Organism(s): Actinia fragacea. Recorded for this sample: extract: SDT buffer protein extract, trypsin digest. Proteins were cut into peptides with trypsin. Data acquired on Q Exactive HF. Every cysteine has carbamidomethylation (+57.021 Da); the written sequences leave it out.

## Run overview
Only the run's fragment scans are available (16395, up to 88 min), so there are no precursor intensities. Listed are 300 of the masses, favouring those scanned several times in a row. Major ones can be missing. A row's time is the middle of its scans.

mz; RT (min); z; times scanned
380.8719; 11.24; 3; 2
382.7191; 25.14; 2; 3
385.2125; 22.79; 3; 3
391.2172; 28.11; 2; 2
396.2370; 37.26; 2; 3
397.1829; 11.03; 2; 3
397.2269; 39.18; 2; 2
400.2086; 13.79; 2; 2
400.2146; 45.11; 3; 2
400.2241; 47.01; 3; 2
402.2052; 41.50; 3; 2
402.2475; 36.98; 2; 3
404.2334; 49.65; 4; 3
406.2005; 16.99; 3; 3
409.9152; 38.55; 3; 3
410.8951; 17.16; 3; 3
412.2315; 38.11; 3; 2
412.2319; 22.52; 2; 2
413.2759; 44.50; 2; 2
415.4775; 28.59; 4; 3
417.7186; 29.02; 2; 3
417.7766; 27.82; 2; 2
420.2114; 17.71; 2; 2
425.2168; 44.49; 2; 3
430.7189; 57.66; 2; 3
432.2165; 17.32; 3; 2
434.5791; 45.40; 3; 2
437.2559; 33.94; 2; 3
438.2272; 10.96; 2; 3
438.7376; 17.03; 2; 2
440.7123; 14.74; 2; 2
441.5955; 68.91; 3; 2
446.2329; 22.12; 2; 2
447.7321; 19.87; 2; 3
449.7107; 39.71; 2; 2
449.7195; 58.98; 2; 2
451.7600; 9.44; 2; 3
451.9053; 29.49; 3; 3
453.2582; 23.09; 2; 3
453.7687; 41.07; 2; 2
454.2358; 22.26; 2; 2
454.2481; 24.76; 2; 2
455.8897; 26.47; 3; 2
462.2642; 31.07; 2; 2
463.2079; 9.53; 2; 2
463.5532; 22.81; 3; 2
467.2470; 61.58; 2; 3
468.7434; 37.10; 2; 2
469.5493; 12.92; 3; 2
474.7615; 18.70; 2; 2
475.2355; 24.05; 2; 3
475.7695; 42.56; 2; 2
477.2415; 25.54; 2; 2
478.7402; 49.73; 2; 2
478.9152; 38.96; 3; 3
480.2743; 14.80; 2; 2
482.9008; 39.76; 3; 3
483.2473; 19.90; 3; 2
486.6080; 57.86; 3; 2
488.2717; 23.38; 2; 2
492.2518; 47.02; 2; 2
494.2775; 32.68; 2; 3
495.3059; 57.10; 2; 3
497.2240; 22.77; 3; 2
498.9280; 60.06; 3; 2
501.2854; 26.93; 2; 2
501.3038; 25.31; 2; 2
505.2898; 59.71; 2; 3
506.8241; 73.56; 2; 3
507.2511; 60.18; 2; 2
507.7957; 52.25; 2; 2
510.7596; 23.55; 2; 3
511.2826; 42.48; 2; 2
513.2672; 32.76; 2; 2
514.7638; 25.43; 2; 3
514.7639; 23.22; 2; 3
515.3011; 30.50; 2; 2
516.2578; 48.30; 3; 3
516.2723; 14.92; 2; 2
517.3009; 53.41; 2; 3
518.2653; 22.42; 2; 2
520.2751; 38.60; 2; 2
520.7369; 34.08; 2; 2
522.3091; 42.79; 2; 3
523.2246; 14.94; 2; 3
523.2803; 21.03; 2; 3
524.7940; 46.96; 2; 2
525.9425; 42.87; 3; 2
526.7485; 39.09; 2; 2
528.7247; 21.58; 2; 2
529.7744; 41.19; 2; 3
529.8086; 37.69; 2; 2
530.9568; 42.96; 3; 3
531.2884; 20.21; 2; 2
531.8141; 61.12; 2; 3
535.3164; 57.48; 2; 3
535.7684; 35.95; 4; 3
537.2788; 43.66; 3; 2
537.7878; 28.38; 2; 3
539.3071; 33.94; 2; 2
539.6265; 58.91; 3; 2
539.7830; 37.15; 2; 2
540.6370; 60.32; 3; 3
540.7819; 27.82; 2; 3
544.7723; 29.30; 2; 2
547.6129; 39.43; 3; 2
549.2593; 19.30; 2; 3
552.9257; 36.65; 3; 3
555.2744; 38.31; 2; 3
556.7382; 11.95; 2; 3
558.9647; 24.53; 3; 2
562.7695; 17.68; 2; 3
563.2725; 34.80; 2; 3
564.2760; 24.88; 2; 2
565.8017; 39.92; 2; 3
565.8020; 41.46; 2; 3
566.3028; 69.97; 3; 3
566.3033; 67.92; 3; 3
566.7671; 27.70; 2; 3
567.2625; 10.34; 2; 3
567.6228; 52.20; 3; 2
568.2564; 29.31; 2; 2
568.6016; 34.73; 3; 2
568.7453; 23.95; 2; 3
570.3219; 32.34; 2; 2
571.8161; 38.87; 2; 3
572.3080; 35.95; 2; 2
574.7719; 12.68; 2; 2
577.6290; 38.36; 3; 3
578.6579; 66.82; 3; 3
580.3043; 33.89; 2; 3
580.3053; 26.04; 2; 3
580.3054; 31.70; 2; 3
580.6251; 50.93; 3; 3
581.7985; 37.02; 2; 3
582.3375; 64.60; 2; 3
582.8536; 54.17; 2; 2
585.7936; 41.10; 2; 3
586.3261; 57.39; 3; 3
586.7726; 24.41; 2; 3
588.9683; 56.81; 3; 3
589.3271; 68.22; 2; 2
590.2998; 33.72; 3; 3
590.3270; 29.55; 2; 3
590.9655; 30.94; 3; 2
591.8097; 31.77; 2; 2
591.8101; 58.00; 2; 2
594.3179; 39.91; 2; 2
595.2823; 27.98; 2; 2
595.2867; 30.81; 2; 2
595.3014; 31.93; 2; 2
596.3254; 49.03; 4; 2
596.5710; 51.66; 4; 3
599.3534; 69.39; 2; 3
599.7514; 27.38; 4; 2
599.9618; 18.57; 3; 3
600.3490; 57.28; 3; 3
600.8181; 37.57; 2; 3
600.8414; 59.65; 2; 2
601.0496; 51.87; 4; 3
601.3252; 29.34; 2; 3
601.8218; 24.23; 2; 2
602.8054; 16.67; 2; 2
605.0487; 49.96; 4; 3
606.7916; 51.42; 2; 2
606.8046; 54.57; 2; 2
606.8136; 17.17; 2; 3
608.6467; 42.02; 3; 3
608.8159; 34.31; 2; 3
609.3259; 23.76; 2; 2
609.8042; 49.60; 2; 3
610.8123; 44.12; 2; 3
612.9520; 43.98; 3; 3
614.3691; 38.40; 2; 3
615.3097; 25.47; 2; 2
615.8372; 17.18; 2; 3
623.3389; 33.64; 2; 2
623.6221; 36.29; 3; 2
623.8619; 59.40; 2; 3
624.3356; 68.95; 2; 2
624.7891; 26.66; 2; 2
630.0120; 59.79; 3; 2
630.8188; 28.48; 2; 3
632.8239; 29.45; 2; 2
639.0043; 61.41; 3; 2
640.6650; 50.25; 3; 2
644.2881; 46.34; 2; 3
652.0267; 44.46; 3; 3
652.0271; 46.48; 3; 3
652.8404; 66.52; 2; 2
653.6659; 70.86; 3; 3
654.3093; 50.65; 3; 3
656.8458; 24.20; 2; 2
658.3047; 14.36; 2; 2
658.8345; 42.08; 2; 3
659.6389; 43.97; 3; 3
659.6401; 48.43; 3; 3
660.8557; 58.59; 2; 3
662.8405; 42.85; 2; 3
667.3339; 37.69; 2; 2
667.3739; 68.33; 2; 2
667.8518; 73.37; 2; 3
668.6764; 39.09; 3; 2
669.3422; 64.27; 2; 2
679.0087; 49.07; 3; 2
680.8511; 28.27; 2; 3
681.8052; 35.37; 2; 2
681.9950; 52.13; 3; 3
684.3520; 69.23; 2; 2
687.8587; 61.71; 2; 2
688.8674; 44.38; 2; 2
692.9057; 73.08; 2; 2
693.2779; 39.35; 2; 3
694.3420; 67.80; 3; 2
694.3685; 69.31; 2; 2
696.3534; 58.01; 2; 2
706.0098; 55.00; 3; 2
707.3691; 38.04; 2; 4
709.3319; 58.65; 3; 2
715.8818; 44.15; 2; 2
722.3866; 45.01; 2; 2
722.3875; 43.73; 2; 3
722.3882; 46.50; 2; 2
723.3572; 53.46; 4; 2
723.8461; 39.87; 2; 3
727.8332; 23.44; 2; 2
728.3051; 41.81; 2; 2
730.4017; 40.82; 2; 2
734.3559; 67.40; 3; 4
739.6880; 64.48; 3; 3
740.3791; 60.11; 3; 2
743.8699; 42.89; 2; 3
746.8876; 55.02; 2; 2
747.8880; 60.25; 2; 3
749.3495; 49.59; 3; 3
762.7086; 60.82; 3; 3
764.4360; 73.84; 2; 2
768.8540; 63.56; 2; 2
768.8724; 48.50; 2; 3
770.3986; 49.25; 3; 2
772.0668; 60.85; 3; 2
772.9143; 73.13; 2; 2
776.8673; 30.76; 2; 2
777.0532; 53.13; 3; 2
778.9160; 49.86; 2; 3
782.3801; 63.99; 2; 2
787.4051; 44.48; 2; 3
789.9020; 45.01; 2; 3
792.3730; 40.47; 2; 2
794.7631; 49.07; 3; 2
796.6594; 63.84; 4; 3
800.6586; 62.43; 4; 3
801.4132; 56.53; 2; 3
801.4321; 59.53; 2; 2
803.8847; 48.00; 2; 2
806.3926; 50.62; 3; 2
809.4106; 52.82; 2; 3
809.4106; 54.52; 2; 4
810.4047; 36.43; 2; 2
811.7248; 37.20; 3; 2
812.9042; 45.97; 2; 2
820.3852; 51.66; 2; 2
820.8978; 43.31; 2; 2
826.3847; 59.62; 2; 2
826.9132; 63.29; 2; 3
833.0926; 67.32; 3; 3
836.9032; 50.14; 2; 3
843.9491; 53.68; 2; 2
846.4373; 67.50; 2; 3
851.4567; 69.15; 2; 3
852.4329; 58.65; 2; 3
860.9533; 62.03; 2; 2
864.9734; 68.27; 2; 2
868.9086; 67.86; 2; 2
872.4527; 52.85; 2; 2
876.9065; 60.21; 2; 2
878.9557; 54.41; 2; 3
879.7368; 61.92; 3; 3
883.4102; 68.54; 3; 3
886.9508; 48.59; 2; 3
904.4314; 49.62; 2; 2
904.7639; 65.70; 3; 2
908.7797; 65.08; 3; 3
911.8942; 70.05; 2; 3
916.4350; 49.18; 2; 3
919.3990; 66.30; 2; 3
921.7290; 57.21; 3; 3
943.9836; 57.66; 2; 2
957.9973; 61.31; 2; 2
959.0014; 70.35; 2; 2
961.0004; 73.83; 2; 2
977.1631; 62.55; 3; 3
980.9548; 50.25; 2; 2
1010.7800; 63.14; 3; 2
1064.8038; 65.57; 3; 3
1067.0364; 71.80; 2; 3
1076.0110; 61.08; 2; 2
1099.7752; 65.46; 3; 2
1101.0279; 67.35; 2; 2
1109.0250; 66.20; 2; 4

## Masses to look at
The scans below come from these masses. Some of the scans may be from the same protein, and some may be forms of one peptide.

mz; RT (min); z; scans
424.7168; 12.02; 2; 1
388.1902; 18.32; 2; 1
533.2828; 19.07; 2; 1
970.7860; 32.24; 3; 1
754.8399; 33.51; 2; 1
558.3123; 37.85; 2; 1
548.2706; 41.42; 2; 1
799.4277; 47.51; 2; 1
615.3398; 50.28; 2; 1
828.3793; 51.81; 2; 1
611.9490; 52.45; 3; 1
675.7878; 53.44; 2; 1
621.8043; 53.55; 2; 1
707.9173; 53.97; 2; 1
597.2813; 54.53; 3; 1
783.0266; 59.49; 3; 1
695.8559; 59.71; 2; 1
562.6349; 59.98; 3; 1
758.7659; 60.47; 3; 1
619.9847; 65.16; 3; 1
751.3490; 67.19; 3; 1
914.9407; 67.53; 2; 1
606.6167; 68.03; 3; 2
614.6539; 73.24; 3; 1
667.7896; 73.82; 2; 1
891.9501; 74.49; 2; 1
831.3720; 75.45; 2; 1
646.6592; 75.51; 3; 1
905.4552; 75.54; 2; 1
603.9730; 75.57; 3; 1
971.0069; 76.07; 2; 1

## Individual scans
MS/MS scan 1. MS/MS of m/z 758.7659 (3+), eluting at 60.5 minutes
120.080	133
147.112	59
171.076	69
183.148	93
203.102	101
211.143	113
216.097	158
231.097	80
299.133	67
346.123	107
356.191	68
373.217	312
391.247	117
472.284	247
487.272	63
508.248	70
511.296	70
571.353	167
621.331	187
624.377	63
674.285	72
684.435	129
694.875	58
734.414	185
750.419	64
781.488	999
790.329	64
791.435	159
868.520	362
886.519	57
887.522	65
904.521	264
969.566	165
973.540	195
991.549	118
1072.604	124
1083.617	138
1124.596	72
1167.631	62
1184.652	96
Top candidate: ALEHGLIGISVTNTSPLVVPTR [very high]
From: Uncharacterized protein LOC116291913 (LOC116291913, A0A6P8HGN3, Actinia tenebrosa)
Identified fragments: 183.148 (int PL-CO), 211.143 (int PL), 216.097 (int TN), 356.191 (y3-NH3), 373.217 (y3), 391.247 (y7++), 472.284 (y4), 487.272 (b10-H2O++), 508.248 (b5), 571.353 (y5), 621.331 (b6), 684.435 (y6), 694.875 (b14-H2O++), 734.414 (b7), 781.488 (y7), 791.435 (b8), 868.520 (y8), 904.521 (b9), 969.566 (y9), 973.540 (b10-H2O), 991.549 (b10), 1072.604 (b11-H2O), 1083.617 (y10), 1167.631 (y11-NH3), 1184.652 (y11)
Probably co-isolated: TEDMANLTYLNEASVIHNLK, charge 3, m/z 759.38; its peaks: 147.112 (y1), 231.097 (b2), 346.123 (b3), 511.296 (y4), 624.377 (y5), 1124.596 (y10)

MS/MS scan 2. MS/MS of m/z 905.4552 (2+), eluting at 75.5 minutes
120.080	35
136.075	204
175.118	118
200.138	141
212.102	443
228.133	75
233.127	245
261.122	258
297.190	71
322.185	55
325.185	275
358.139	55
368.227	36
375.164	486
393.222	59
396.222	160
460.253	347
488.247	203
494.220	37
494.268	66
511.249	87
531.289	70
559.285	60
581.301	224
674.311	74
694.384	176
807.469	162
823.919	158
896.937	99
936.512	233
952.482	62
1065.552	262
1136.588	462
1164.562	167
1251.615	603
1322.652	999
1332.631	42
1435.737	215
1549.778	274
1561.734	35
Top candidate: YPNIADAEELLSTAFR [very high]
From: Uncharacterized protein LOC116306116 (LOC116306116, A0A6P8IXB5, Actinia tenebrosa)
Identified fragments: 120.080 (imm. F), 136.075 (imm. Y), 175.118 (y1), 200.138 (int NI-CO), 212.102 (int PN), 228.133 (int NI), 233.127 (a2), 261.122 (b2), 322.185 (y2), 325.185 (int PNI), 358.139 (b3-NH3), 375.164 (b3), 393.222 (y3), 396.222 (int PNIA), 460.253 (a4), 488.247 (b4), 494.268 (y4), 511.249 (int PNIAD), 531.289 (a5), 559.285 (b5), 581.301 (y5), 674.311 (b6), 694.384 (y6), 807.469 (y7), 823.919 (y15++), 896.937 (precursor-NH3++), 936.512 (y8), 1065.552 (y9), 1136.588 (y10), 1251.615 (y11), 1322.652 (y12), 1435.737 (y13), 1549.778 (y14)

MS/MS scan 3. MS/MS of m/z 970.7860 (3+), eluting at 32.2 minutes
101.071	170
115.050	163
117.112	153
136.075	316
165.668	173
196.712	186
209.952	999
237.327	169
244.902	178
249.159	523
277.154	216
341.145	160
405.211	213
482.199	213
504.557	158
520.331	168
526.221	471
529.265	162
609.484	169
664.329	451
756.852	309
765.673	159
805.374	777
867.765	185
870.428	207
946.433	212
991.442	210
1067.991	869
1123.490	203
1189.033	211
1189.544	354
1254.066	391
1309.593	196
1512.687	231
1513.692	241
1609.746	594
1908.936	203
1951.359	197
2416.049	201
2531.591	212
Top candidate: none found

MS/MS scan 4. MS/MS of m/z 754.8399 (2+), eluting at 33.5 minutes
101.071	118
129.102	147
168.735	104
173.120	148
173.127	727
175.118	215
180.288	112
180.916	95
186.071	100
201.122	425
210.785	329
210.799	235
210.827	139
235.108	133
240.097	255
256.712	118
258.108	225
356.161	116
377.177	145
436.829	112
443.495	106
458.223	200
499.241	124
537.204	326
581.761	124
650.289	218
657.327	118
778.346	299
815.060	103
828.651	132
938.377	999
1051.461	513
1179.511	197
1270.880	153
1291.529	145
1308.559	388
Top candidate: TVEQICQLCSDR [high]
From: Uncharacterized protein LOC116306116 (LOC116306116, A0A6P8IXB5, Actinia tenebrosa)
Identified fragments: 101.071 (imm. Q), 173.127 (a2), 175.118 (y1), 201.122 (b2), 240.097 (int EQ-H2O), 258.108 (int EQ), 377.177 (y3), 458.223 (b4), 537.204 (y4), 650.289 (y5), 778.346 (y6), 938.377 (y7), 1051.461 (y8), 1179.511 (y9), 1291.529 (y10-NH3), 1308.559 (y10)

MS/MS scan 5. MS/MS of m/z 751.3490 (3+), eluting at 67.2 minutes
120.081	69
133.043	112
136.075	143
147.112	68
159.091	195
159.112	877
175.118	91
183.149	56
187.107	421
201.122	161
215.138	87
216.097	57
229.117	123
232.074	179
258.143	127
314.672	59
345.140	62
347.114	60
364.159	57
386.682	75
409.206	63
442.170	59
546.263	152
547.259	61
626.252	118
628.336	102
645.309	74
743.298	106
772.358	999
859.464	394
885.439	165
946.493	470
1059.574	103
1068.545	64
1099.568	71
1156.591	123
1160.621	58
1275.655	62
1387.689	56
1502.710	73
Top candidate: SVACWFDTEGTLIPEHFDK [very high]
From: Signal peptidase complex subunit 2 (LOC116294862, A0A6P8I0J7, Actinia tenebrosa)
Identified fragments: 120.081 (imm. F), 133.043 (imm. C(cam)), 147.112 (y1), 159.091 (imm. W), 159.112 (a2), 187.107 (b2), 215.138 (int TL), 232.074 (int AC), 258.143 (b3), 347.114 (int CW), 364.159 (int PEH), 386.682 (y6++), 409.206 (y3), 546.263 (y4), 626.252 (int PEHFD), 772.358 (y6), 885.439 (y7), 1099.568 (y9), 1156.591 (y10)

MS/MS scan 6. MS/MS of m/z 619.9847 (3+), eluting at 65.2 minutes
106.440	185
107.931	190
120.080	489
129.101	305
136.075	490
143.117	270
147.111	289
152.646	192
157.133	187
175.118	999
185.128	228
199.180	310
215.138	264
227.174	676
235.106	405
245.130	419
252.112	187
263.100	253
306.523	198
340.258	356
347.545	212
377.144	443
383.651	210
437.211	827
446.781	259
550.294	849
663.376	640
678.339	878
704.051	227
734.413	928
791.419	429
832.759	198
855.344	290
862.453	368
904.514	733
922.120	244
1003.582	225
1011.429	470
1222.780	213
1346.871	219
Top candidate: KEEYM(+15.99)SAVGLALLFDR [very high]
From: Uncharacterized protein LOC116306116 (LOC116306116, A0A6P8IXB5, Actinia tenebrosa)
Identified fragments: 120.080 (imm. F), 136.075 (imm. Y), 157.133 (int LA-CO), 175.118 (y1), 185.128 (int LA), 199.180 (int LL-CO), 227.174 (int LL), 383.651 (b6-H2O++), 437.211 (y3), 550.294 (y4), 663.376 (y5), 734.413 (y6), 855.344 (b7), 904.514 (y8), 1003.582 (y9), 1011.429 (b9)
Probably co-isolated: DFNAIMLQMR, charge 2, m/z 619.81; its peaks: 263.100 (b2), 377.144 (b3), 678.339 (y5), 791.419 (y6), 862.453 (y7)

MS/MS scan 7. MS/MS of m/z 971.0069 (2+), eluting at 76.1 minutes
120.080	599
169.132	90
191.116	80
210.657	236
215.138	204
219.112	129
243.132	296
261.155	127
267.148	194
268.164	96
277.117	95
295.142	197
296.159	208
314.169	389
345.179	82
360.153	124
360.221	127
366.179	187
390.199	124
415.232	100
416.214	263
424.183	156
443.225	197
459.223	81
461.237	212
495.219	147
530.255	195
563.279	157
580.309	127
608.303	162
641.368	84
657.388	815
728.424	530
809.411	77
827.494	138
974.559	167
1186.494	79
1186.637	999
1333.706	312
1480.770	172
Top candidate: ELAFFFPDFVAPTVVNK [very high]
From: guanylate kinase (LOC116288068, A0A6P8H575, Actinia tenebrosa)
Identified fragments: 120.080 (imm. F), 191.116 (int AF-CO), 215.138 (a2), 219.112 (int AF), 243.132 (b2), 261.155 (y2), 267.148 (int FF-CO), 268.164 (int VAP), 295.142 (int FF), 296.159 (b3-H2O), 314.169 (b3), 360.153 (int FPD), 360.221 (y3), 366.179 (int AFF), 415.232 (int FVAP), 443.225 (b4-H2O), 459.223 (int PDFV), 461.237 (b4), 530.255 (int PDFVA), 580.309 (a5), 608.303 (b5), 657.388 (y6), 728.424 (y7), 827.494 (y8), 974.559 (y9), 1186.637 (y11), 1333.706 (y12), 1480.770 (y13)

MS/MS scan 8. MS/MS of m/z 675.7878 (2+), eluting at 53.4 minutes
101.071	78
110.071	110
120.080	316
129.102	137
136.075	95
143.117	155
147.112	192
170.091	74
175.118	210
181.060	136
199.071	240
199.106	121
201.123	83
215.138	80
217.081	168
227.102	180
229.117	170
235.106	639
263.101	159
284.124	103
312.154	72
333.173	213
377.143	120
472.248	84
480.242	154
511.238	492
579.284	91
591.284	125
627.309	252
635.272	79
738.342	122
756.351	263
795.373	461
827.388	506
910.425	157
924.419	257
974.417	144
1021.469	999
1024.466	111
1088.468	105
Top candidate: DFNM(+15.99)AEFFGEK [very high]
From: Uncharacterized protein LOC116306116 (LOC116306116, A0A6P8IXB5, Actinia tenebrosa)
Identified fragments: 120.080 (imm. F), 129.102 (y1-H2O), 147.112 (y1), 235.106 (a2), 263.101 (b2), 333.173 (y3), 377.143 (b3), 480.242 (y4), 627.309 (y5), 738.342 (y6-H2O), 756.351 (y6), 827.388 (y7), 910.425 (y8-CH4SO), 974.417 (y8), 1024.466 (y9-CH4SO), 1088.468 (y9)

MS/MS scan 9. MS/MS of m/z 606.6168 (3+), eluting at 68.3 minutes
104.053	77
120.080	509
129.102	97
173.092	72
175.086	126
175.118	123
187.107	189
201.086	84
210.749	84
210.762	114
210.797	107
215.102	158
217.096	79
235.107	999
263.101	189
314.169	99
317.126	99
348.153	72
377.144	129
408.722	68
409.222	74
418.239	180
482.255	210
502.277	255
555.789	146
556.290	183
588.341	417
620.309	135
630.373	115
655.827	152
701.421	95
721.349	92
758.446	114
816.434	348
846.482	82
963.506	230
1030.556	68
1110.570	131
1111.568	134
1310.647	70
Top candidate: DFNMAEFFGEKPVMR [very high]
From: Uncharacterized protein LOC116306116 (LOC116306116, A0A6P8IXB5, Actinia tenebrosa)
Identified fragments: 104.053 (imm. M), 120.080 (imm. F), 173.092 (int AE-CO), 175.118 (y1), 201.086 (int AE), 235.107 (a2), 263.101 (b2), 317.126 (int NMA), 348.153 (int AEF), 377.144 (b3), 408.722 (y7++), 482.255 (y8++), 502.277 (y4), 555.789 (y9++), 556.290 (y9++ isotope), 620.309 (y10++), 630.373 (y5), 655.827 (y11++), 721.349 (y12++), 816.434 (y7), 963.506 (y8), 1110.570 (y9), 1111.568 (y9 isotope), 1310.647 (y11)

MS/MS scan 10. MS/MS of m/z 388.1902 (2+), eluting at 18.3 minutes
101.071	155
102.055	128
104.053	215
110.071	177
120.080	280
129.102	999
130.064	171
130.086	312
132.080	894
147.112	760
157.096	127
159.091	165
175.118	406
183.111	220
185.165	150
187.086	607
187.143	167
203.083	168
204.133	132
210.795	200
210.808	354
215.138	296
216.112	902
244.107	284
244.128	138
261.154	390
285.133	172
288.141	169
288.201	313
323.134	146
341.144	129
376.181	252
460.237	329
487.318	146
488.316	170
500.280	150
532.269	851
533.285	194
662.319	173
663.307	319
Top candidate: GWGVDNK [high]
From: Uncharacterized protein LOC116291913 (LOC116291913, A0A6P8HGN3, Actinia tenebrosa)
Identified fragments: 129.102 (y1-H2O), 130.086 (y1-NH3), 147.112 (y1), 159.091 (imm. W), 216.112 (a2), 244.107 (b2), 244.128 (y2-NH3), 261.154 (y2), 376.181 (y3), 532.269 (y5)

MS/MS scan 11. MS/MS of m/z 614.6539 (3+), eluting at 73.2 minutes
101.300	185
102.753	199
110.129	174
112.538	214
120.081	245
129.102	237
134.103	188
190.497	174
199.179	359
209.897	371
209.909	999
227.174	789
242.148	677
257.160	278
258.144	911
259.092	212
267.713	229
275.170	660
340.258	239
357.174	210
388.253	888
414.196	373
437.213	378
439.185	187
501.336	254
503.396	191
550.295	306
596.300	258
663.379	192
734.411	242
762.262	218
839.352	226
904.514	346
Compared with scan 6, this peptide measures about 15.99 Da lighter. The peaks in common include scan 6's y3, y4, y5, y6 and y8. Moved by the same mass: scan 6's b7 to 839.352.
Top candidate: KEEYMSAVGLALLFDR [high]
From: Uncharacterized protein LOC116306116 (LOC116306116, A0A6P8IXB5, Actinia tenebrosa)
Identified fragments: 120.081 (imm. F), 242.148 (int GLA), 258.144 (b2), 437.213 (y3), 550.295 (y4), 663.379 (y5), 734.411 (y6), 839.352 (b7), 904.514 (y8)

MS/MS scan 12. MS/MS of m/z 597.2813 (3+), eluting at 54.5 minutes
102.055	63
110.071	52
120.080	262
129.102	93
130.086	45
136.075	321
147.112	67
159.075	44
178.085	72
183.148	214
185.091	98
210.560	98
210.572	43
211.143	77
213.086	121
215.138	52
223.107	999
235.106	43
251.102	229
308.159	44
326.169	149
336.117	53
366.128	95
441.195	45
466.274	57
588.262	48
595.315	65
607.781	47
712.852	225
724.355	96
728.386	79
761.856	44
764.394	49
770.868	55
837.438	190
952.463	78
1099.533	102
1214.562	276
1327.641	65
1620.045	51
Top candidate: SYDPIDFDLEEYRK [very high]
From: Cytosolic non-specific dipeptidase-like isoform X1 (LOC116307316, A0A6P8J1E9, Actinia tenebrosa)
Identified fragments: 102.055 (imm. E), 120.080 (imm. F), 129.102 (y1-H2O), 130.086 (y1-NH3), 136.075 (imm. Y), 147.112 (y1), 183.148 (int PI-CO), 185.091 (int DP-CO), 211.143 (int PI), 213.086 (int DP), 223.107 (a2), 251.102 (b2), 326.169 (int DPI), 366.128 (b3), 441.195 (int DPID), 466.274 (y3), 588.262 (int PIDFD), 595.315 (y4), 607.781 (y9++), 712.852 (y11++), 724.355 (y5), 761.856 (y12-NH3++), 837.438 (y6), 952.463 (y7), 1099.533 (y8), 1214.562 (y9), 1327.641 (y10)

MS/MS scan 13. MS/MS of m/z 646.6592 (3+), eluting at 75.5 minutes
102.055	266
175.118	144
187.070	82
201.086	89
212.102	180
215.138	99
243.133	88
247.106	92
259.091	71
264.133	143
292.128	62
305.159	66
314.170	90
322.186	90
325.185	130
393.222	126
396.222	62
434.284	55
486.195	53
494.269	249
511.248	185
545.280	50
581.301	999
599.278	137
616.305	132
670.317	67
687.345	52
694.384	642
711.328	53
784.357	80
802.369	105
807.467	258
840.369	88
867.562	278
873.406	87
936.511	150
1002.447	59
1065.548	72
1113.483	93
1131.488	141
Compared with scan 2, this peptide measures about 128.06 Da heavier. Recurring here: scan 2's y2, y3, y4, y5, y6, y7, y8 and y9. Moved by the same mass: that scan's b4 to 616.305 (b5 here), b5 to 687.345 (b6 here), b6 to 802.369 (b7 here).
Top candidate: QYPNIADAEELLSTAFR [very high]
From: Uncharacterized protein LOC116306116 (LOC116306116, A0A6P8IXB5, Actinia tenebrosa)
Identified fragments: 102.055 (imm. E), 175.118 (y1), 187.070 (int AD), 201.086 (int AE), 212.102 (int PN), 215.138 (int EL-CO), 243.133 (int EL), 259.091 (int EE), 264.133 (a2), 292.128 (b2), 305.159 (y2-NH3), 322.186 (y2), 325.185 (int PNI), 393.222 (y3), 396.222 (int PNIA), 486.195 (b4-NH3), 494.269 (y4), 511.248 (int PNIAD), 581.301 (y5), 599.278 (b5-NH3), 616.305 (b5), 670.317 (b6-NH3), 687.345 (b6), 694.384 (y6), 784.357 (b7-H2O), 802.369 (b7), 807.467 (y7), 873.406 (b8), 936.511 (y8), 1002.447 (b9), 1065.548 (y9), 1113.483 (b10-H2O), 1131.488 (b10)

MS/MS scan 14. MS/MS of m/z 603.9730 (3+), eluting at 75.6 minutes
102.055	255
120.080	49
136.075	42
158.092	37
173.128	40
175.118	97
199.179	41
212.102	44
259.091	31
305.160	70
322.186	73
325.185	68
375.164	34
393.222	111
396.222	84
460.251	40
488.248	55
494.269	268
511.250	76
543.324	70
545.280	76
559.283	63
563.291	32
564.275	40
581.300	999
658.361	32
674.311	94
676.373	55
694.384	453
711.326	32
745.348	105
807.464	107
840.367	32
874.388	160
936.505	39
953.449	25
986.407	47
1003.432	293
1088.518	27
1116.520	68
The same neutral mass as scan 2, in a different charge state and at about the same time. Shared peaks include that scan's y1, y2, y3, y4, y5, y6, y7 and y8.
Top candidate: YPNIADAEELLSTAFR [very high]
From: Uncharacterized protein LOC116306116 (LOC116306116, A0A6P8IXB5, Actinia tenebrosa)
Identified fragments: 102.055 (imm. E), 120.080 (imm. F), 136.075 (imm. Y), 158.092 (y1-NH3), 175.118 (y1), 212.102 (int PN), 259.091 (int EE), 305.160 (y2-NH3), 322.186 (y2), 325.185 (int PNI), 375.164 (b3), 393.222 (y3), 396.222 (int PNIA), 460.251 (a4), 488.248 (b4), 494.269 (y4), 511.250 (int PNIAD), 559.283 (b5), 563.291 (y5-H2O), 564.275 (y5-NH3), 581.300 (y5), 674.311 (b6), 676.373 (y6-H2O), 694.384 (y6), 745.348 (b7), 807.464 (y7), 874.388 (b8), 936.505 (y8), 986.407 (b9-NH3), 1003.432 (b9), 1088.518 (a10), 1116.520 (b10)

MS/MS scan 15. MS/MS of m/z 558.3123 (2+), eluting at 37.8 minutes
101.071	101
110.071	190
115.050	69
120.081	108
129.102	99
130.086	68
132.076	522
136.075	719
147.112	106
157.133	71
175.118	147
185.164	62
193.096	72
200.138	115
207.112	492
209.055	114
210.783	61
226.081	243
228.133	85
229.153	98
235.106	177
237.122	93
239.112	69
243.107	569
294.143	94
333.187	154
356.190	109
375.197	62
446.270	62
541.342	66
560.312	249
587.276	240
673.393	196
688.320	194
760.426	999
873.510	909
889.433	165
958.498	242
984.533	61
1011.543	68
Top candidate: NQLSLNLGTR [very high]
From: Bleomycin hydrolase (LOC116295917, A0A6P8I4L2, Actinia tenebrosa)
Identified fragments: 101.071 (imm. Q), 175.118 (y1), 200.138 (int LN-CO), 226.081 (b2-NH3), 228.133 (int LN), 243.107 (b2), 333.187 (y3), 356.190 (b3), 446.270 (y4), 560.312 (y5), 673.393 (y6), 760.426 (y7), 873.510 (y8), 984.533 (y9-NH3)

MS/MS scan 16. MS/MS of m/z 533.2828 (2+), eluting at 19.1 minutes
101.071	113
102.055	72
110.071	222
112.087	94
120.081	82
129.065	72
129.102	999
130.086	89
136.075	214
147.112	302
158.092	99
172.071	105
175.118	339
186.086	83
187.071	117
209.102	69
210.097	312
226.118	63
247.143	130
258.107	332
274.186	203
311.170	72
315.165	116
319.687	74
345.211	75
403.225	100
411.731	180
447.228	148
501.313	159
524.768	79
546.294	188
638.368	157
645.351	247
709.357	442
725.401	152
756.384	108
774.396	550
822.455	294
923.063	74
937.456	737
Top candidate: none found

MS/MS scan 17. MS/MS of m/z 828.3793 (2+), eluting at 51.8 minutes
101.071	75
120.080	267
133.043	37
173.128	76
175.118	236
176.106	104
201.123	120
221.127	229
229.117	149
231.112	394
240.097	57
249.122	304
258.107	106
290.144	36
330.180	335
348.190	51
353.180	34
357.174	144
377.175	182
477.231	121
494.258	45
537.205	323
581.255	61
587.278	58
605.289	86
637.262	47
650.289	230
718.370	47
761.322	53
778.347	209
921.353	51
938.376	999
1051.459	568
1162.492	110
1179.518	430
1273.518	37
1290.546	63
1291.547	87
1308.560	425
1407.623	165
Compared with scan 4, this peptide measures about 147.08 Da heavier. Shared peaks include that scan's y3, y4, y5, y6, y7, y8, y9 and y10. Moved by the same mass: scan 4's b4 to 605.289 (b5 here).
Top candidate: FTVEQICQLCSDR [very high]
From: Uncharacterized protein LOC116306116 (LOC116306116, A0A6P8IXB5, Actinia tenebrosa)
Identified fragments: 101.071 (imm. Q), 120.080 (imm. F), 133.043 (imm. C(cam)), 173.128 (int TV-CO), 175.118 (y1), 201.123 (int TV), 221.127 (a2), 229.117 (int VE), 231.112 (b2-H2O), 240.097 (int EQ-H2O), 249.122 (b2), 258.107 (int EQ), 290.144 (y2), 330.180 (b3-H2O), 348.190 (b3), 357.174 (int VEQ), 377.175 (y3), 477.231 (b4), 537.205 (y4), 581.255 (y9-H2O++), 587.278 (b5-H2O), 605.289 (b5), 650.289 (y5), 718.370 (b6), 761.322 (y6-NH3), 778.347 (y6), 921.353 (y7-NH3), 938.376 (y7), 1051.459 (y8), 1162.492 (y9-NH3), 1179.518 (y9), 1290.546 (y10-H2O), 1291.547 (y10-H2O isotope), 1308.560 (y10), 1407.623 (y11)

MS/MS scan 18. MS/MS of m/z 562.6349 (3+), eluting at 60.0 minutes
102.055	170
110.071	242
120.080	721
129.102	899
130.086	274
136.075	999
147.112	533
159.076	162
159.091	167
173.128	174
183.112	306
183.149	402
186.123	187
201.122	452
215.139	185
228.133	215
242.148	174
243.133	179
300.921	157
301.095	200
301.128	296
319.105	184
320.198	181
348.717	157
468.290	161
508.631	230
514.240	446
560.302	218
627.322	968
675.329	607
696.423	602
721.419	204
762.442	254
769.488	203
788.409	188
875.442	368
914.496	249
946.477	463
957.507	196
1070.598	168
Top candidate: YHVNLLASLDNLADK [very high]
From: Uncharacterized protein LOC116291913 (LOC116291913, A0A6P8HGN3, Actinia tenebrosa)
Identified fragments: 110.071 (imm. H), 129.102 (y1-H2O), 130.086 (y1-NH3), 136.075 (imm. Y), 147.112 (y1), 159.076 (int AS), 173.128 (int SL-CO), 183.112 (int SL-H2O), 201.122 (int SL), 228.133 (int NL), 301.128 (b2), 514.240 (b4), 560.302 (y5), 627.322 (b5), 675.329 (y6), 788.409 (y7), 875.442 (y8), 946.477 (y9)

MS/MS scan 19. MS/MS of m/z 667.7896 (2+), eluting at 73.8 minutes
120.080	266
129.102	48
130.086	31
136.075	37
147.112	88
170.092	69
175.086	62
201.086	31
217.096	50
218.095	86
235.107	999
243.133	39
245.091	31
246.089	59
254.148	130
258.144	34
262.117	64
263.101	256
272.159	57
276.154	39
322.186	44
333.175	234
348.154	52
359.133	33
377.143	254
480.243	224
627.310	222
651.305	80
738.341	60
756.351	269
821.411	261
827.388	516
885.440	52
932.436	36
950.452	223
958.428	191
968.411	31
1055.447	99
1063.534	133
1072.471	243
Compared with scan 8, this peptide measures about 16.00 Da lighter. Shared peaks include that scan's b2, b3, y1, y3, y4, y5, y6 and y7. Moved by the same mass: that scan's y8 to 958.428, y9 to 1072.471.
Top candidate: DFNMAEFFGEK [very high]
From: Uncharacterized protein LOC116306116 (LOC116306116, A0A6P8IXB5, Actinia tenebrosa)
Identified fragments: 120.080 (imm. F), 129.102 (y1-H2O), 130.086 (y1-NH3), 147.112 (y1), 201.086 (int AE), 218.095 (int NM-CO), 235.107 (a2), 245.091 (b2-H2O), 246.089 (int NM), 258.144 (y2-H2O), 262.117 (int FN), 263.101 (b2), 276.154 (y2), 333.175 (y3), 348.154 (int AEF), 359.133 (b3-H2O), 377.143 (b3), 480.243 (y4), 627.310 (y5), 738.341 (y6-H2O), 756.351 (y6), 827.388 (y7), 958.428 (y8), 1055.447 (y9-NH3), 1072.471 (y9)

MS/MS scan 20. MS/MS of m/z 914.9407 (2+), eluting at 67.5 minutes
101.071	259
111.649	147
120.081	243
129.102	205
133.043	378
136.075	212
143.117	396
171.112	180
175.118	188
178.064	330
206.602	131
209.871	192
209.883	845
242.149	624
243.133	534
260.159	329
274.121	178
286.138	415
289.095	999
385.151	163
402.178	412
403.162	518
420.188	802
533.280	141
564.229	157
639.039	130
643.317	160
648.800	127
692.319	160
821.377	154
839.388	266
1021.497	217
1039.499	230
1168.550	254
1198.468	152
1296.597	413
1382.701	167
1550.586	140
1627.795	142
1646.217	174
Top candidate: GIDYDKFTVEQICQL [very high]
From: Uncharacterized protein LOC116306116 (LOC116306116, A0A6P8IXB5, Actinia tenebrosa)
Identified fragments: 101.071 (imm. Q), 120.081 (imm. F), 133.043 (imm. C(cam)), 136.075 (imm. Y), 143.117 (a2), 171.112 (b2), 242.149 (y2-H2O), 243.133 (y2-NH3), 260.159 (y2), 274.121 (int IC), 286.138 (b3), 289.095 (int CQ), 402.178 (y3-H2O), 403.162 (y3-NH3), 420.188 (y3), 533.280 (y4), 564.229 (b5), 648.800 (b11++), 692.319 (b6), 821.377 (b7-H2O), 839.388 (b7), 1021.497 (b9-H2O), 1039.499 (b9), 1168.550 (b10), 1296.597 (b11)

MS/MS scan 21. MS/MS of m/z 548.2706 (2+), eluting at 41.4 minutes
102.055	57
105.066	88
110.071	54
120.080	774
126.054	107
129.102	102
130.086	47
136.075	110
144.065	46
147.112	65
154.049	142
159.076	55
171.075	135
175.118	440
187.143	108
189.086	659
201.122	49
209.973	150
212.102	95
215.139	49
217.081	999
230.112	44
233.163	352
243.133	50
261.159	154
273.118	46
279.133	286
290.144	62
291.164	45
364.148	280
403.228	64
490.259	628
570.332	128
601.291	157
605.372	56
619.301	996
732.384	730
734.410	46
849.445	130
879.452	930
Top candidate: SEFLESIDR [very high]
From: Uncharacterized protein LOC116306116 (LOC116306116, A0A6P8IXB5, Actinia tenebrosa)
Identified fragments: 102.055 (imm. E), 120.080 (imm. F), 175.118 (y1), 189.086 (a2), 201.122 (int SI), 215.139 (int LE-CO), 217.081 (b2), 233.163 (int FL-CO), 243.133 (int LE), 261.159 (int FL), 273.118 (y2-NH3), 290.144 (y2), 364.148 (b3), 403.228 (y3), 490.259 (y4), 601.291 (y5-H2O), 619.301 (y5), 732.384 (y6), 879.452 (y7)

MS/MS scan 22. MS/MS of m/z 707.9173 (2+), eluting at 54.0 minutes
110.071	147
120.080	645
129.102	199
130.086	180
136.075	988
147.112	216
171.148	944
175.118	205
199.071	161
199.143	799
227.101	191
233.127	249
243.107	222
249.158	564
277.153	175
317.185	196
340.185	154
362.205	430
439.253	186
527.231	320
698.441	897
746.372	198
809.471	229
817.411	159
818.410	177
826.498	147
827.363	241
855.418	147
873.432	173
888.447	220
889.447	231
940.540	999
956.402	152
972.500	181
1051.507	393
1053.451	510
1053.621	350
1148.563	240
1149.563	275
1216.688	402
Top candidate: VVYLNQPIEVLK [very high]
From: Bleomycin hydrolase (LOC116295917, A0A6P8I4L2, Actinia tenebrosa)
Identified fragments: 129.102 (y1-H2O), 130.086 (y1-NH3), 136.075 (imm. Y), 147.112 (y1), 171.148 (a2), 199.143 (b2), 243.107 (int NQ), 249.158 (int YL-CO), 277.153 (int YL), 340.185 (int PIE), 362.205 (b3), 439.253 (int PIEV), 698.441 (y6), 809.471 (y7-NH3), 826.498 (y7), 940.540 (y8), 1053.621 (y9), 1216.688 (y10)
Probably co-isolated: KGEDLLESVPYAADTIQNR, charge 3, m/z 707.03; its peaks: 175.118 (y1), 746.372 (y6), 817.411 (y7), 888.447 (y8), 1051.507 (y9), 1148.563 (y10)

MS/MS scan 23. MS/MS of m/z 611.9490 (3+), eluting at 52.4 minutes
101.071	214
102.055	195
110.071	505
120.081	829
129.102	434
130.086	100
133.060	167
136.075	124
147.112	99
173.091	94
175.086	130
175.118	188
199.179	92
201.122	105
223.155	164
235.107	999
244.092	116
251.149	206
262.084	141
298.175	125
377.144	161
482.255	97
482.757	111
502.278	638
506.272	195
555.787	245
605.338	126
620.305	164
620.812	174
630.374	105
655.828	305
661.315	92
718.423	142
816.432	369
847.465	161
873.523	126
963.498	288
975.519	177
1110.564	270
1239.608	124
Relative to scan 9, this peptide measures about 16.00 Da heavier. Shared peaks include that scan's y5, y7, y8, y8++, y9, y9++, y10++ and y11++.
Top candidate: DFNM(+15.99)AEFFGEKPVMR [very high]
From: Uncharacterized protein LOC116306116 (LOC116306116, A0A6P8IXB5, Actinia tenebrosa)
Identified fragments: 102.055 (imm. E), 120.081 (imm. F), 175.118 (y1), 235.107 (a2), 262.084 (int NM(+15.99)), 377.144 (b3), 482.255 (y8++), 482.757 (y8++ isotope), 502.278 (y4), 555.787 (y9++), 620.305 (y10++), 620.812 (y10++ isotope), 630.374 (y5), 655.828 (y11++), 816.432 (y7), 963.498 (y8), 1110.564 (y9), 1239.608 (y10)
Probably co-isolated: FTQELVSIMR, charge 2, m/z 612.33; its peaks: 506.272 (y4), 605.338 (y5), 718.423 (y6), 847.465 (y7), 975.519 (y8)

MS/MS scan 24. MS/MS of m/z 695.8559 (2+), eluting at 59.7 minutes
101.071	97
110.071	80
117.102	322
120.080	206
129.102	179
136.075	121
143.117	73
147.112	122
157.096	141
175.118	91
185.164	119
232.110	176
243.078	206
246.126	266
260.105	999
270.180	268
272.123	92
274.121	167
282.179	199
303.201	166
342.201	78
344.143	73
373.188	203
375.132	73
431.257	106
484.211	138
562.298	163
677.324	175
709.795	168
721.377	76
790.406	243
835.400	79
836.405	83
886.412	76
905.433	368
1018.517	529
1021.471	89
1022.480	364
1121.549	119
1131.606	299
Top candidate: VCILDIDMQGVK [very high]
From: guanylate kinase (LOC116288068, A0A6P8H575, Actinia tenebrosa)
Identified fragments: 101.071 (imm. Q), 129.102 (y1-H2O), 147.112 (y1), 157.096 (int GV), 232.110 (a2), 246.126 (int CI-CO), 260.105 (b2), 274.121 (int CI), 303.201 (y3), 342.201 (int ILD), 344.143 (int DID), 373.188 (b3), 375.132 (int DMQ), 431.257 (y4), 562.298 (y5), 677.324 (y6), 790.406 (y7), 905.433 (y8), 1018.517 (y9), 1131.606 (y10)

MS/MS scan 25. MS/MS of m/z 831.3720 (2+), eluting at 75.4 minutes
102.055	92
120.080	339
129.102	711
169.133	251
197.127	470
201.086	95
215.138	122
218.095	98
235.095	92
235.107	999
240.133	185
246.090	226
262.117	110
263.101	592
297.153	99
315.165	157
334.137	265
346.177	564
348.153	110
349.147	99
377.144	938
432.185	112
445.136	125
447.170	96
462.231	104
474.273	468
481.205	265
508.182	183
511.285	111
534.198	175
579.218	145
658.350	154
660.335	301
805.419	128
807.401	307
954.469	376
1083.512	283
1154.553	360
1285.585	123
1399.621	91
Compared with scan 9, the neutral mass is about 156.10 Da lighter. The peaks in common include that scan's b2 and b3. Moved by the same mass: that scan's y4 to 346.177 (y3 here), y5 to 474.273 (y4 here), y7 to 660.335 (y6 here), y8 to 807.401 (y7 here), y9 to 954.469 (y8 here).
Top candidate: DFNMAEFFGEKPVM [very high]
From: Uncharacterized protein LOC116306116 (LOC116306116, A0A6P8IXB5, Actinia tenebrosa)
Identified fragments: 102.055 (imm. E), 120.080 (imm. F), 169.133 (int PV-CO), 197.127 (int PV), 201.086 (int AE), 218.095 (int NM-CO), 235.107 (a2), 246.090 (int NM), 262.117 (int FN), 263.101 (b2), 297.153 (int GEK-H2O), 315.165 (int GEK), 334.137 (int FGE), 346.177 (y3), 348.153 (int AEF), 349.147 (a3), 377.144 (b3), 462.231 (int FGEK), 474.273 (y4), 481.205 (int EFFG), 508.182 (b4), 579.218 (b5), 660.335 (y6), 807.401 (y7), 954.469 (y8), 1083.512 (y9), 1154.553 (y10), 1285.585 (y11), 1399.621 (y12)

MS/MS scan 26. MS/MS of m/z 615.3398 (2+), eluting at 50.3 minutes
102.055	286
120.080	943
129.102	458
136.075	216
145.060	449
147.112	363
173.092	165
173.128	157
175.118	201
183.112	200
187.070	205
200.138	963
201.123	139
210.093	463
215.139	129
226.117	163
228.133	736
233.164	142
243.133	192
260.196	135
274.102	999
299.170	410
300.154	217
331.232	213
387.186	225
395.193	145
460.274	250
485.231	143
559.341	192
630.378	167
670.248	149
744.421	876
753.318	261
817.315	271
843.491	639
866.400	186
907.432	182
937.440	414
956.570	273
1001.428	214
Top candidate: SGELVNAVEALK [very high]
From: Nucleoredoxin-like protein 2 (LOC116300290, A0A6P8IE83, Actinia tenebrosa)
Identified fragments: 102.055 (imm. E), 129.102 (y1-H2O), 145.060 (b2), 147.112 (y1), 260.196 (y2), 274.102 (b3), 300.154 (int GEL), 331.232 (y3), 387.186 (b4), 460.274 (y4), 559.341 (y5), 630.378 (y6), 744.421 (y7), 843.491 (y8), 956.570 (y9)

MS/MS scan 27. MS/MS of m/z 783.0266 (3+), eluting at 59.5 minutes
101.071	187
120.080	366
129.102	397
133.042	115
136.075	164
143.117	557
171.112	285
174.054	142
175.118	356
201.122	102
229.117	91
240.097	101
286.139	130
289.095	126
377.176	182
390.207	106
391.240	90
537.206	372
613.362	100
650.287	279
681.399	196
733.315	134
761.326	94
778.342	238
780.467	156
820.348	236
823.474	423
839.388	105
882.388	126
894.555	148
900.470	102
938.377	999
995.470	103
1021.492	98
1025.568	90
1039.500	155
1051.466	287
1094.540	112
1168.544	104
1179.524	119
Against scan 20, this peptide measures about 518.19 Da heavier. Shared peaks include scan 20's b2, b3, b7, b9 and b10. Shifted by that mass: that scan's y2 to 778.342 (y6 here), y3 to 938.377 (y7 here), y4 to 1051.466 (y8 here).
Top candidate: GIDYDKFTVEQICQLCSDR [very high]
From: Uncharacterized protein LOC116306116 (LOC116306116, A0A6P8IXB5, Actinia tenebrosa)
Identified fragments: 101.071 (imm. Q), 120.080 (imm. F), 133.042 (imm. C(cam)), 136.075 (imm. Y), 143.117 (a2), 171.112 (b2), 175.118 (y1), 201.122 (int TV), 229.117 (int ID), 286.139 (b3), 289.095 (int CQ), 377.176 (y3), 537.206 (y4), 650.287 (y5), 761.326 (y6-NH3), 778.342 (y6), 839.388 (b7), 938.377 (y7), 1021.492 (b9-H2O), 1039.500 (b9), 1051.466 (y8), 1168.544 (b10), 1179.524 (y9)

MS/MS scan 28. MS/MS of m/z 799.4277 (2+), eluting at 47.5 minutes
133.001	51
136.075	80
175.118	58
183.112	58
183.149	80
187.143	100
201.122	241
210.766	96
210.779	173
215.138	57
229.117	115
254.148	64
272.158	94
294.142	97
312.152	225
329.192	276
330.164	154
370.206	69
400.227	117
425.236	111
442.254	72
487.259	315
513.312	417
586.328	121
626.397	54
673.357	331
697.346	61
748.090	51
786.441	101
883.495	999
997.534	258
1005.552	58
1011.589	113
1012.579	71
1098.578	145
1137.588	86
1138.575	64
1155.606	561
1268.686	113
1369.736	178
Top candidate: EVTLGTNPISVSAPGR [very high]
From: Uncharacterized protein LOC116291913 (LOC116291913, A0A6P8HGN3, Actinia tenebrosa)
Identified fragments: 175.118 (y1), 187.143 (int TL-CO), 201.122 (a2), 215.138 (int TL), 229.117 (b2), 254.148 (int TLG-H2O), 272.158 (int TLG), 312.152 (b3-H2O), 329.192 (y3), 330.164 (b3), 400.227 (y4), 425.236 (b4-H2O), 442.254 (y9++), 487.259 (y5), 586.328 (y6), 673.357 (y7), 697.346 (b7-H2O), 786.441 (y8), 883.495 (y9), 997.534 (y10), 1098.578 (y11), 1137.588 (y12-H2O), 1138.575 (y12-NH3), 1155.606 (y12), 1268.686 (y13), 1369.736 (y14)

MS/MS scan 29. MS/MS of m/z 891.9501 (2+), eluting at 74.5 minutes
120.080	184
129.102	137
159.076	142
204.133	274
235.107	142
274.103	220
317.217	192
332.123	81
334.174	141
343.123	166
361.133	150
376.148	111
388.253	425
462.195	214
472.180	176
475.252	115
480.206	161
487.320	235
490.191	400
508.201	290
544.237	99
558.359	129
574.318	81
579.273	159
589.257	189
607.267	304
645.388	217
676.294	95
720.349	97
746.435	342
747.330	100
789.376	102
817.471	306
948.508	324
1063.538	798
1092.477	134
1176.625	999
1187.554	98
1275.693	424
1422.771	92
Top candidate: no reliable match

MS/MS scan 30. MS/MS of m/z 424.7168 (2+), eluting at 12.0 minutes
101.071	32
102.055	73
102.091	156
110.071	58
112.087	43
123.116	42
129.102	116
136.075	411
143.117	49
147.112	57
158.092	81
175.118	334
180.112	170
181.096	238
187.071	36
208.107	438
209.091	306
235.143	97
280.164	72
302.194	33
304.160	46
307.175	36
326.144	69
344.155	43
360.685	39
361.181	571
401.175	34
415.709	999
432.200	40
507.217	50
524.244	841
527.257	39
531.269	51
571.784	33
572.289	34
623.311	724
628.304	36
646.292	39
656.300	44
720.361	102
Top candidate: QPVYGER [very high]
From: Uncharacterized protein LOC116306116 (LOC116306116, A0A6P8IXB5, Actinia tenebrosa)
Identified fragments: 101.071 (a1), 102.055 (imm. E), 112.087 (imm. R-NH3), 136.075 (imm. Y), 158.092 (y1-NH3), 175.118 (y1), 187.071 (int GE), 208.107 (b2-H2O), 209.091 (b2-NH3), 304.160 (y2), 307.175 (b3-H2O), 344.155 (y3-NH3), 360.685 (y6++), 361.181 (y3), 415.709 (precursor-H2O++), 507.217 (y4-NH3), 524.244 (y4), 527.257 (b5-H2O), 623.311 (y5), 656.300 (b6-H2O), 720.361 (y6)

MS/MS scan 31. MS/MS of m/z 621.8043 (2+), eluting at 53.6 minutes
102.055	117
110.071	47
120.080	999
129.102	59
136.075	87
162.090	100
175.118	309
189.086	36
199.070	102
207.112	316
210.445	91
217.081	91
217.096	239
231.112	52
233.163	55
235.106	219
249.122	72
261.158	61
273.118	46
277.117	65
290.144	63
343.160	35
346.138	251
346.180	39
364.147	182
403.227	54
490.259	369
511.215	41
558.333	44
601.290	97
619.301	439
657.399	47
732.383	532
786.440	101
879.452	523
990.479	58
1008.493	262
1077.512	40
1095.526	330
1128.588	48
Compared with scan 21, the neutral mass is about 147.07 Da heavier. Recurring here: scan 21's y1, y2, y3, y4, y5, y6 and y7. Shifted by that mass: scan 21's b2 to 364.147 (b3 here), b3 to 511.215 (b4 here).
Top candidate: FSEFLESIDR [very high]
From: Uncharacterized protein LOC116306116 (LOC116306116, A0A6P8IXB5, Actinia tenebrosa)
Identified fragments: 102.055 (imm. E), 120.080 (imm. F), 175.118 (y1), 189.086 (int SE-CO), 199.070 (int SE-H2O), 207.112 (a2), 217.081 (int SE), 217.096 (b2-H2O), 233.163 (int FL-CO), 235.106 (b2), 249.122 (int EF-CO), 261.158 (int FL), 273.118 (y2-NH3), 277.117 (int EF), 290.144 (y2), 346.138 (b3-H2O), 364.147 (b3), 403.227 (y3), 490.259 (y4), 511.215 (b4), 601.290 (y5-H2O), 619.301 (y5), 732.383 (y6), 879.452 (y7), 990.479 (y8-H2O), 1008.493 (y8), 1077.512 (y9-H2O), 1095.526 (y9)

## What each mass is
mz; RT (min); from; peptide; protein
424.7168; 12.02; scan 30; QPVYGER; Uncharacterized protein LOC116306116 (A0A6P8IXB5)
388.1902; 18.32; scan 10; GWGVDNK; Uncharacterized protein LOC116291913 (A0A6P8HGN3)
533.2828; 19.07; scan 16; not assigned; -
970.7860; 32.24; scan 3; not assigned; -
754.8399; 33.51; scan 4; TVEQICQLCSDR; Uncharacterized protein LOC116306116 (A0A6P8IXB5)
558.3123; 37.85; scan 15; NQLSLNLGTR; Bleomycin hydrolase (A0A6P8I4L2)
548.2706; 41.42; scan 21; SEFLESIDR; Uncharacterized protein LOC116306116 (A0A6P8IXB5)
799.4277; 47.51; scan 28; EVTLGTNPISVSAPGR; Uncharacterized protein LOC116291913 (A0A6P8HGN3)
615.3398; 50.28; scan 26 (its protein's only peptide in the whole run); SGELVNAVEALK; Nucleoredoxin-like protein 2 (A0A6P8IE83) (rests on one peptide)
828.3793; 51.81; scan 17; FTVEQICQLCSDR; Uncharacterized protein LOC116306116 (A0A6P8IXB5)
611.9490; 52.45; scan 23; DFNM(+15.99)AEFFGEKPVMR; Uncharacterized protein LOC116306116 (A0A6P8IXB5)
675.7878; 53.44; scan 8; DFNM(+15.99)AEFFGEK; Uncharacterized protein LOC116306116 (A0A6P8IXB5)
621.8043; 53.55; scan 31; FSEFLESIDR; Uncharacterized protein LOC116306116 (A0A6P8IXB5)
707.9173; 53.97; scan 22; VVYLNQPIEVLK; Bleomycin hydrolase (A0A6P8I4L2)
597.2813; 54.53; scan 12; SYDPIDFDLEEYRK; Cytosolic non-specific dipeptidase-like isoform X1 (A0A6P8J1E9)
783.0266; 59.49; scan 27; GIDYDKFTVEQICQLCSDR; Uncharacterized protein LOC116306116 (A0A6P8IXB5)
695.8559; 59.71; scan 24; VCILDIDMQGVK; guanylate kinase (A0A6P8H575)
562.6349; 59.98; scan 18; YHVNLLASLDNLADK; Uncharacterized protein LOC116291913 (A0A6P8HGN3)
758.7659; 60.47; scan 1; ALEHGLIGISVTNTSPLVVPTR; Uncharacterized protein LOC116291913 (A0A6P8HGN3)
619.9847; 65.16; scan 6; KEEYM(+15.99)SAVGLALLFDR; Uncharacterized protein LOC116306116 (A0A6P8IXB5)
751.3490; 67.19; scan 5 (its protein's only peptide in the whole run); SVACWFDTEGTLIPEHFDK; Signal peptidase complex subunit 2 (A0A6P8I0J7) (rests on one peptide)
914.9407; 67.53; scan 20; GIDYDKFTVEQICQL; Uncharacterized protein LOC116306116 (A0A6P8IXB5)
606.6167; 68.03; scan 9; DFNMAEFFGEKPVMR; Uncharacterized protein LOC116306116 (A0A6P8IXB5)
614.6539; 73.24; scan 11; KEEYMSAVGLALLFDR; Uncharacterized protein LOC116306116 (A0A6P8IXB5)
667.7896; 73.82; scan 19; DFNMAEFFGEK; Uncharacterized protein LOC116306116 (A0A6P8IXB5)
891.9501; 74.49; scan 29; not assigned; -
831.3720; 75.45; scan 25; DFNMAEFFGEKPVM; Uncharacterized protein LOC116306116 (A0A6P8IXB5)
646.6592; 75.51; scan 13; QYPNIADAEELLSTAFR; Uncharacterized protein LOC116306116 (A0A6P8IXB5)
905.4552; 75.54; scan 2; YPNIADAEELLSTAFR; Uncharacterized protein LOC116306116 (A0A6P8IXB5)
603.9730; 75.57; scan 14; YPNIADAEELLSTAFR; Uncharacterized protein LOC116306116 (A0A6P8IXB5)
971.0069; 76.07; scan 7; ELAFFFPDFVAPTVVNK; guanylate kinase (A0A6P8H575)

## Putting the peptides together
- Scans 1, 10, 18 and 28: 4 peptides of Uncharacterized protein LOC116291913 (LOC116291913, A0A6P8HGN3, Actinia tenebrosa). These scans cover residues 157-178, 181-196, 228-234 and 361-375 of its 388 residues.
- Scans 2, 4, 6, 8, 9, 11, 13, 14, 17, 19, 20, 21, 23, 25, 27, 30 and 31: 13 peptides of Uncharacterized protein LOC116306116 (LOC116306116, A0A6P8IXB5, Actinia tenebrosa). These scans cover residues 99-108, 142-160, 331-337, 354-368, 413-428 and 528-544 of its 558 residues.
- Scans 7 and 24: 2 peptides of guanylate kinase (LOC116288068, A0A6P8H575, Actinia tenebrosa). These scans cover residues 358-374 and 1263-1274 of its 1359 residues.
- Scans 15 and 22: 2 peptides of Bleomycin hydrolase (LOC116295917, A0A6P8I4L2, Actinia tenebrosa). These scans cover residues 30-39 and 301-312 of its 488 residues.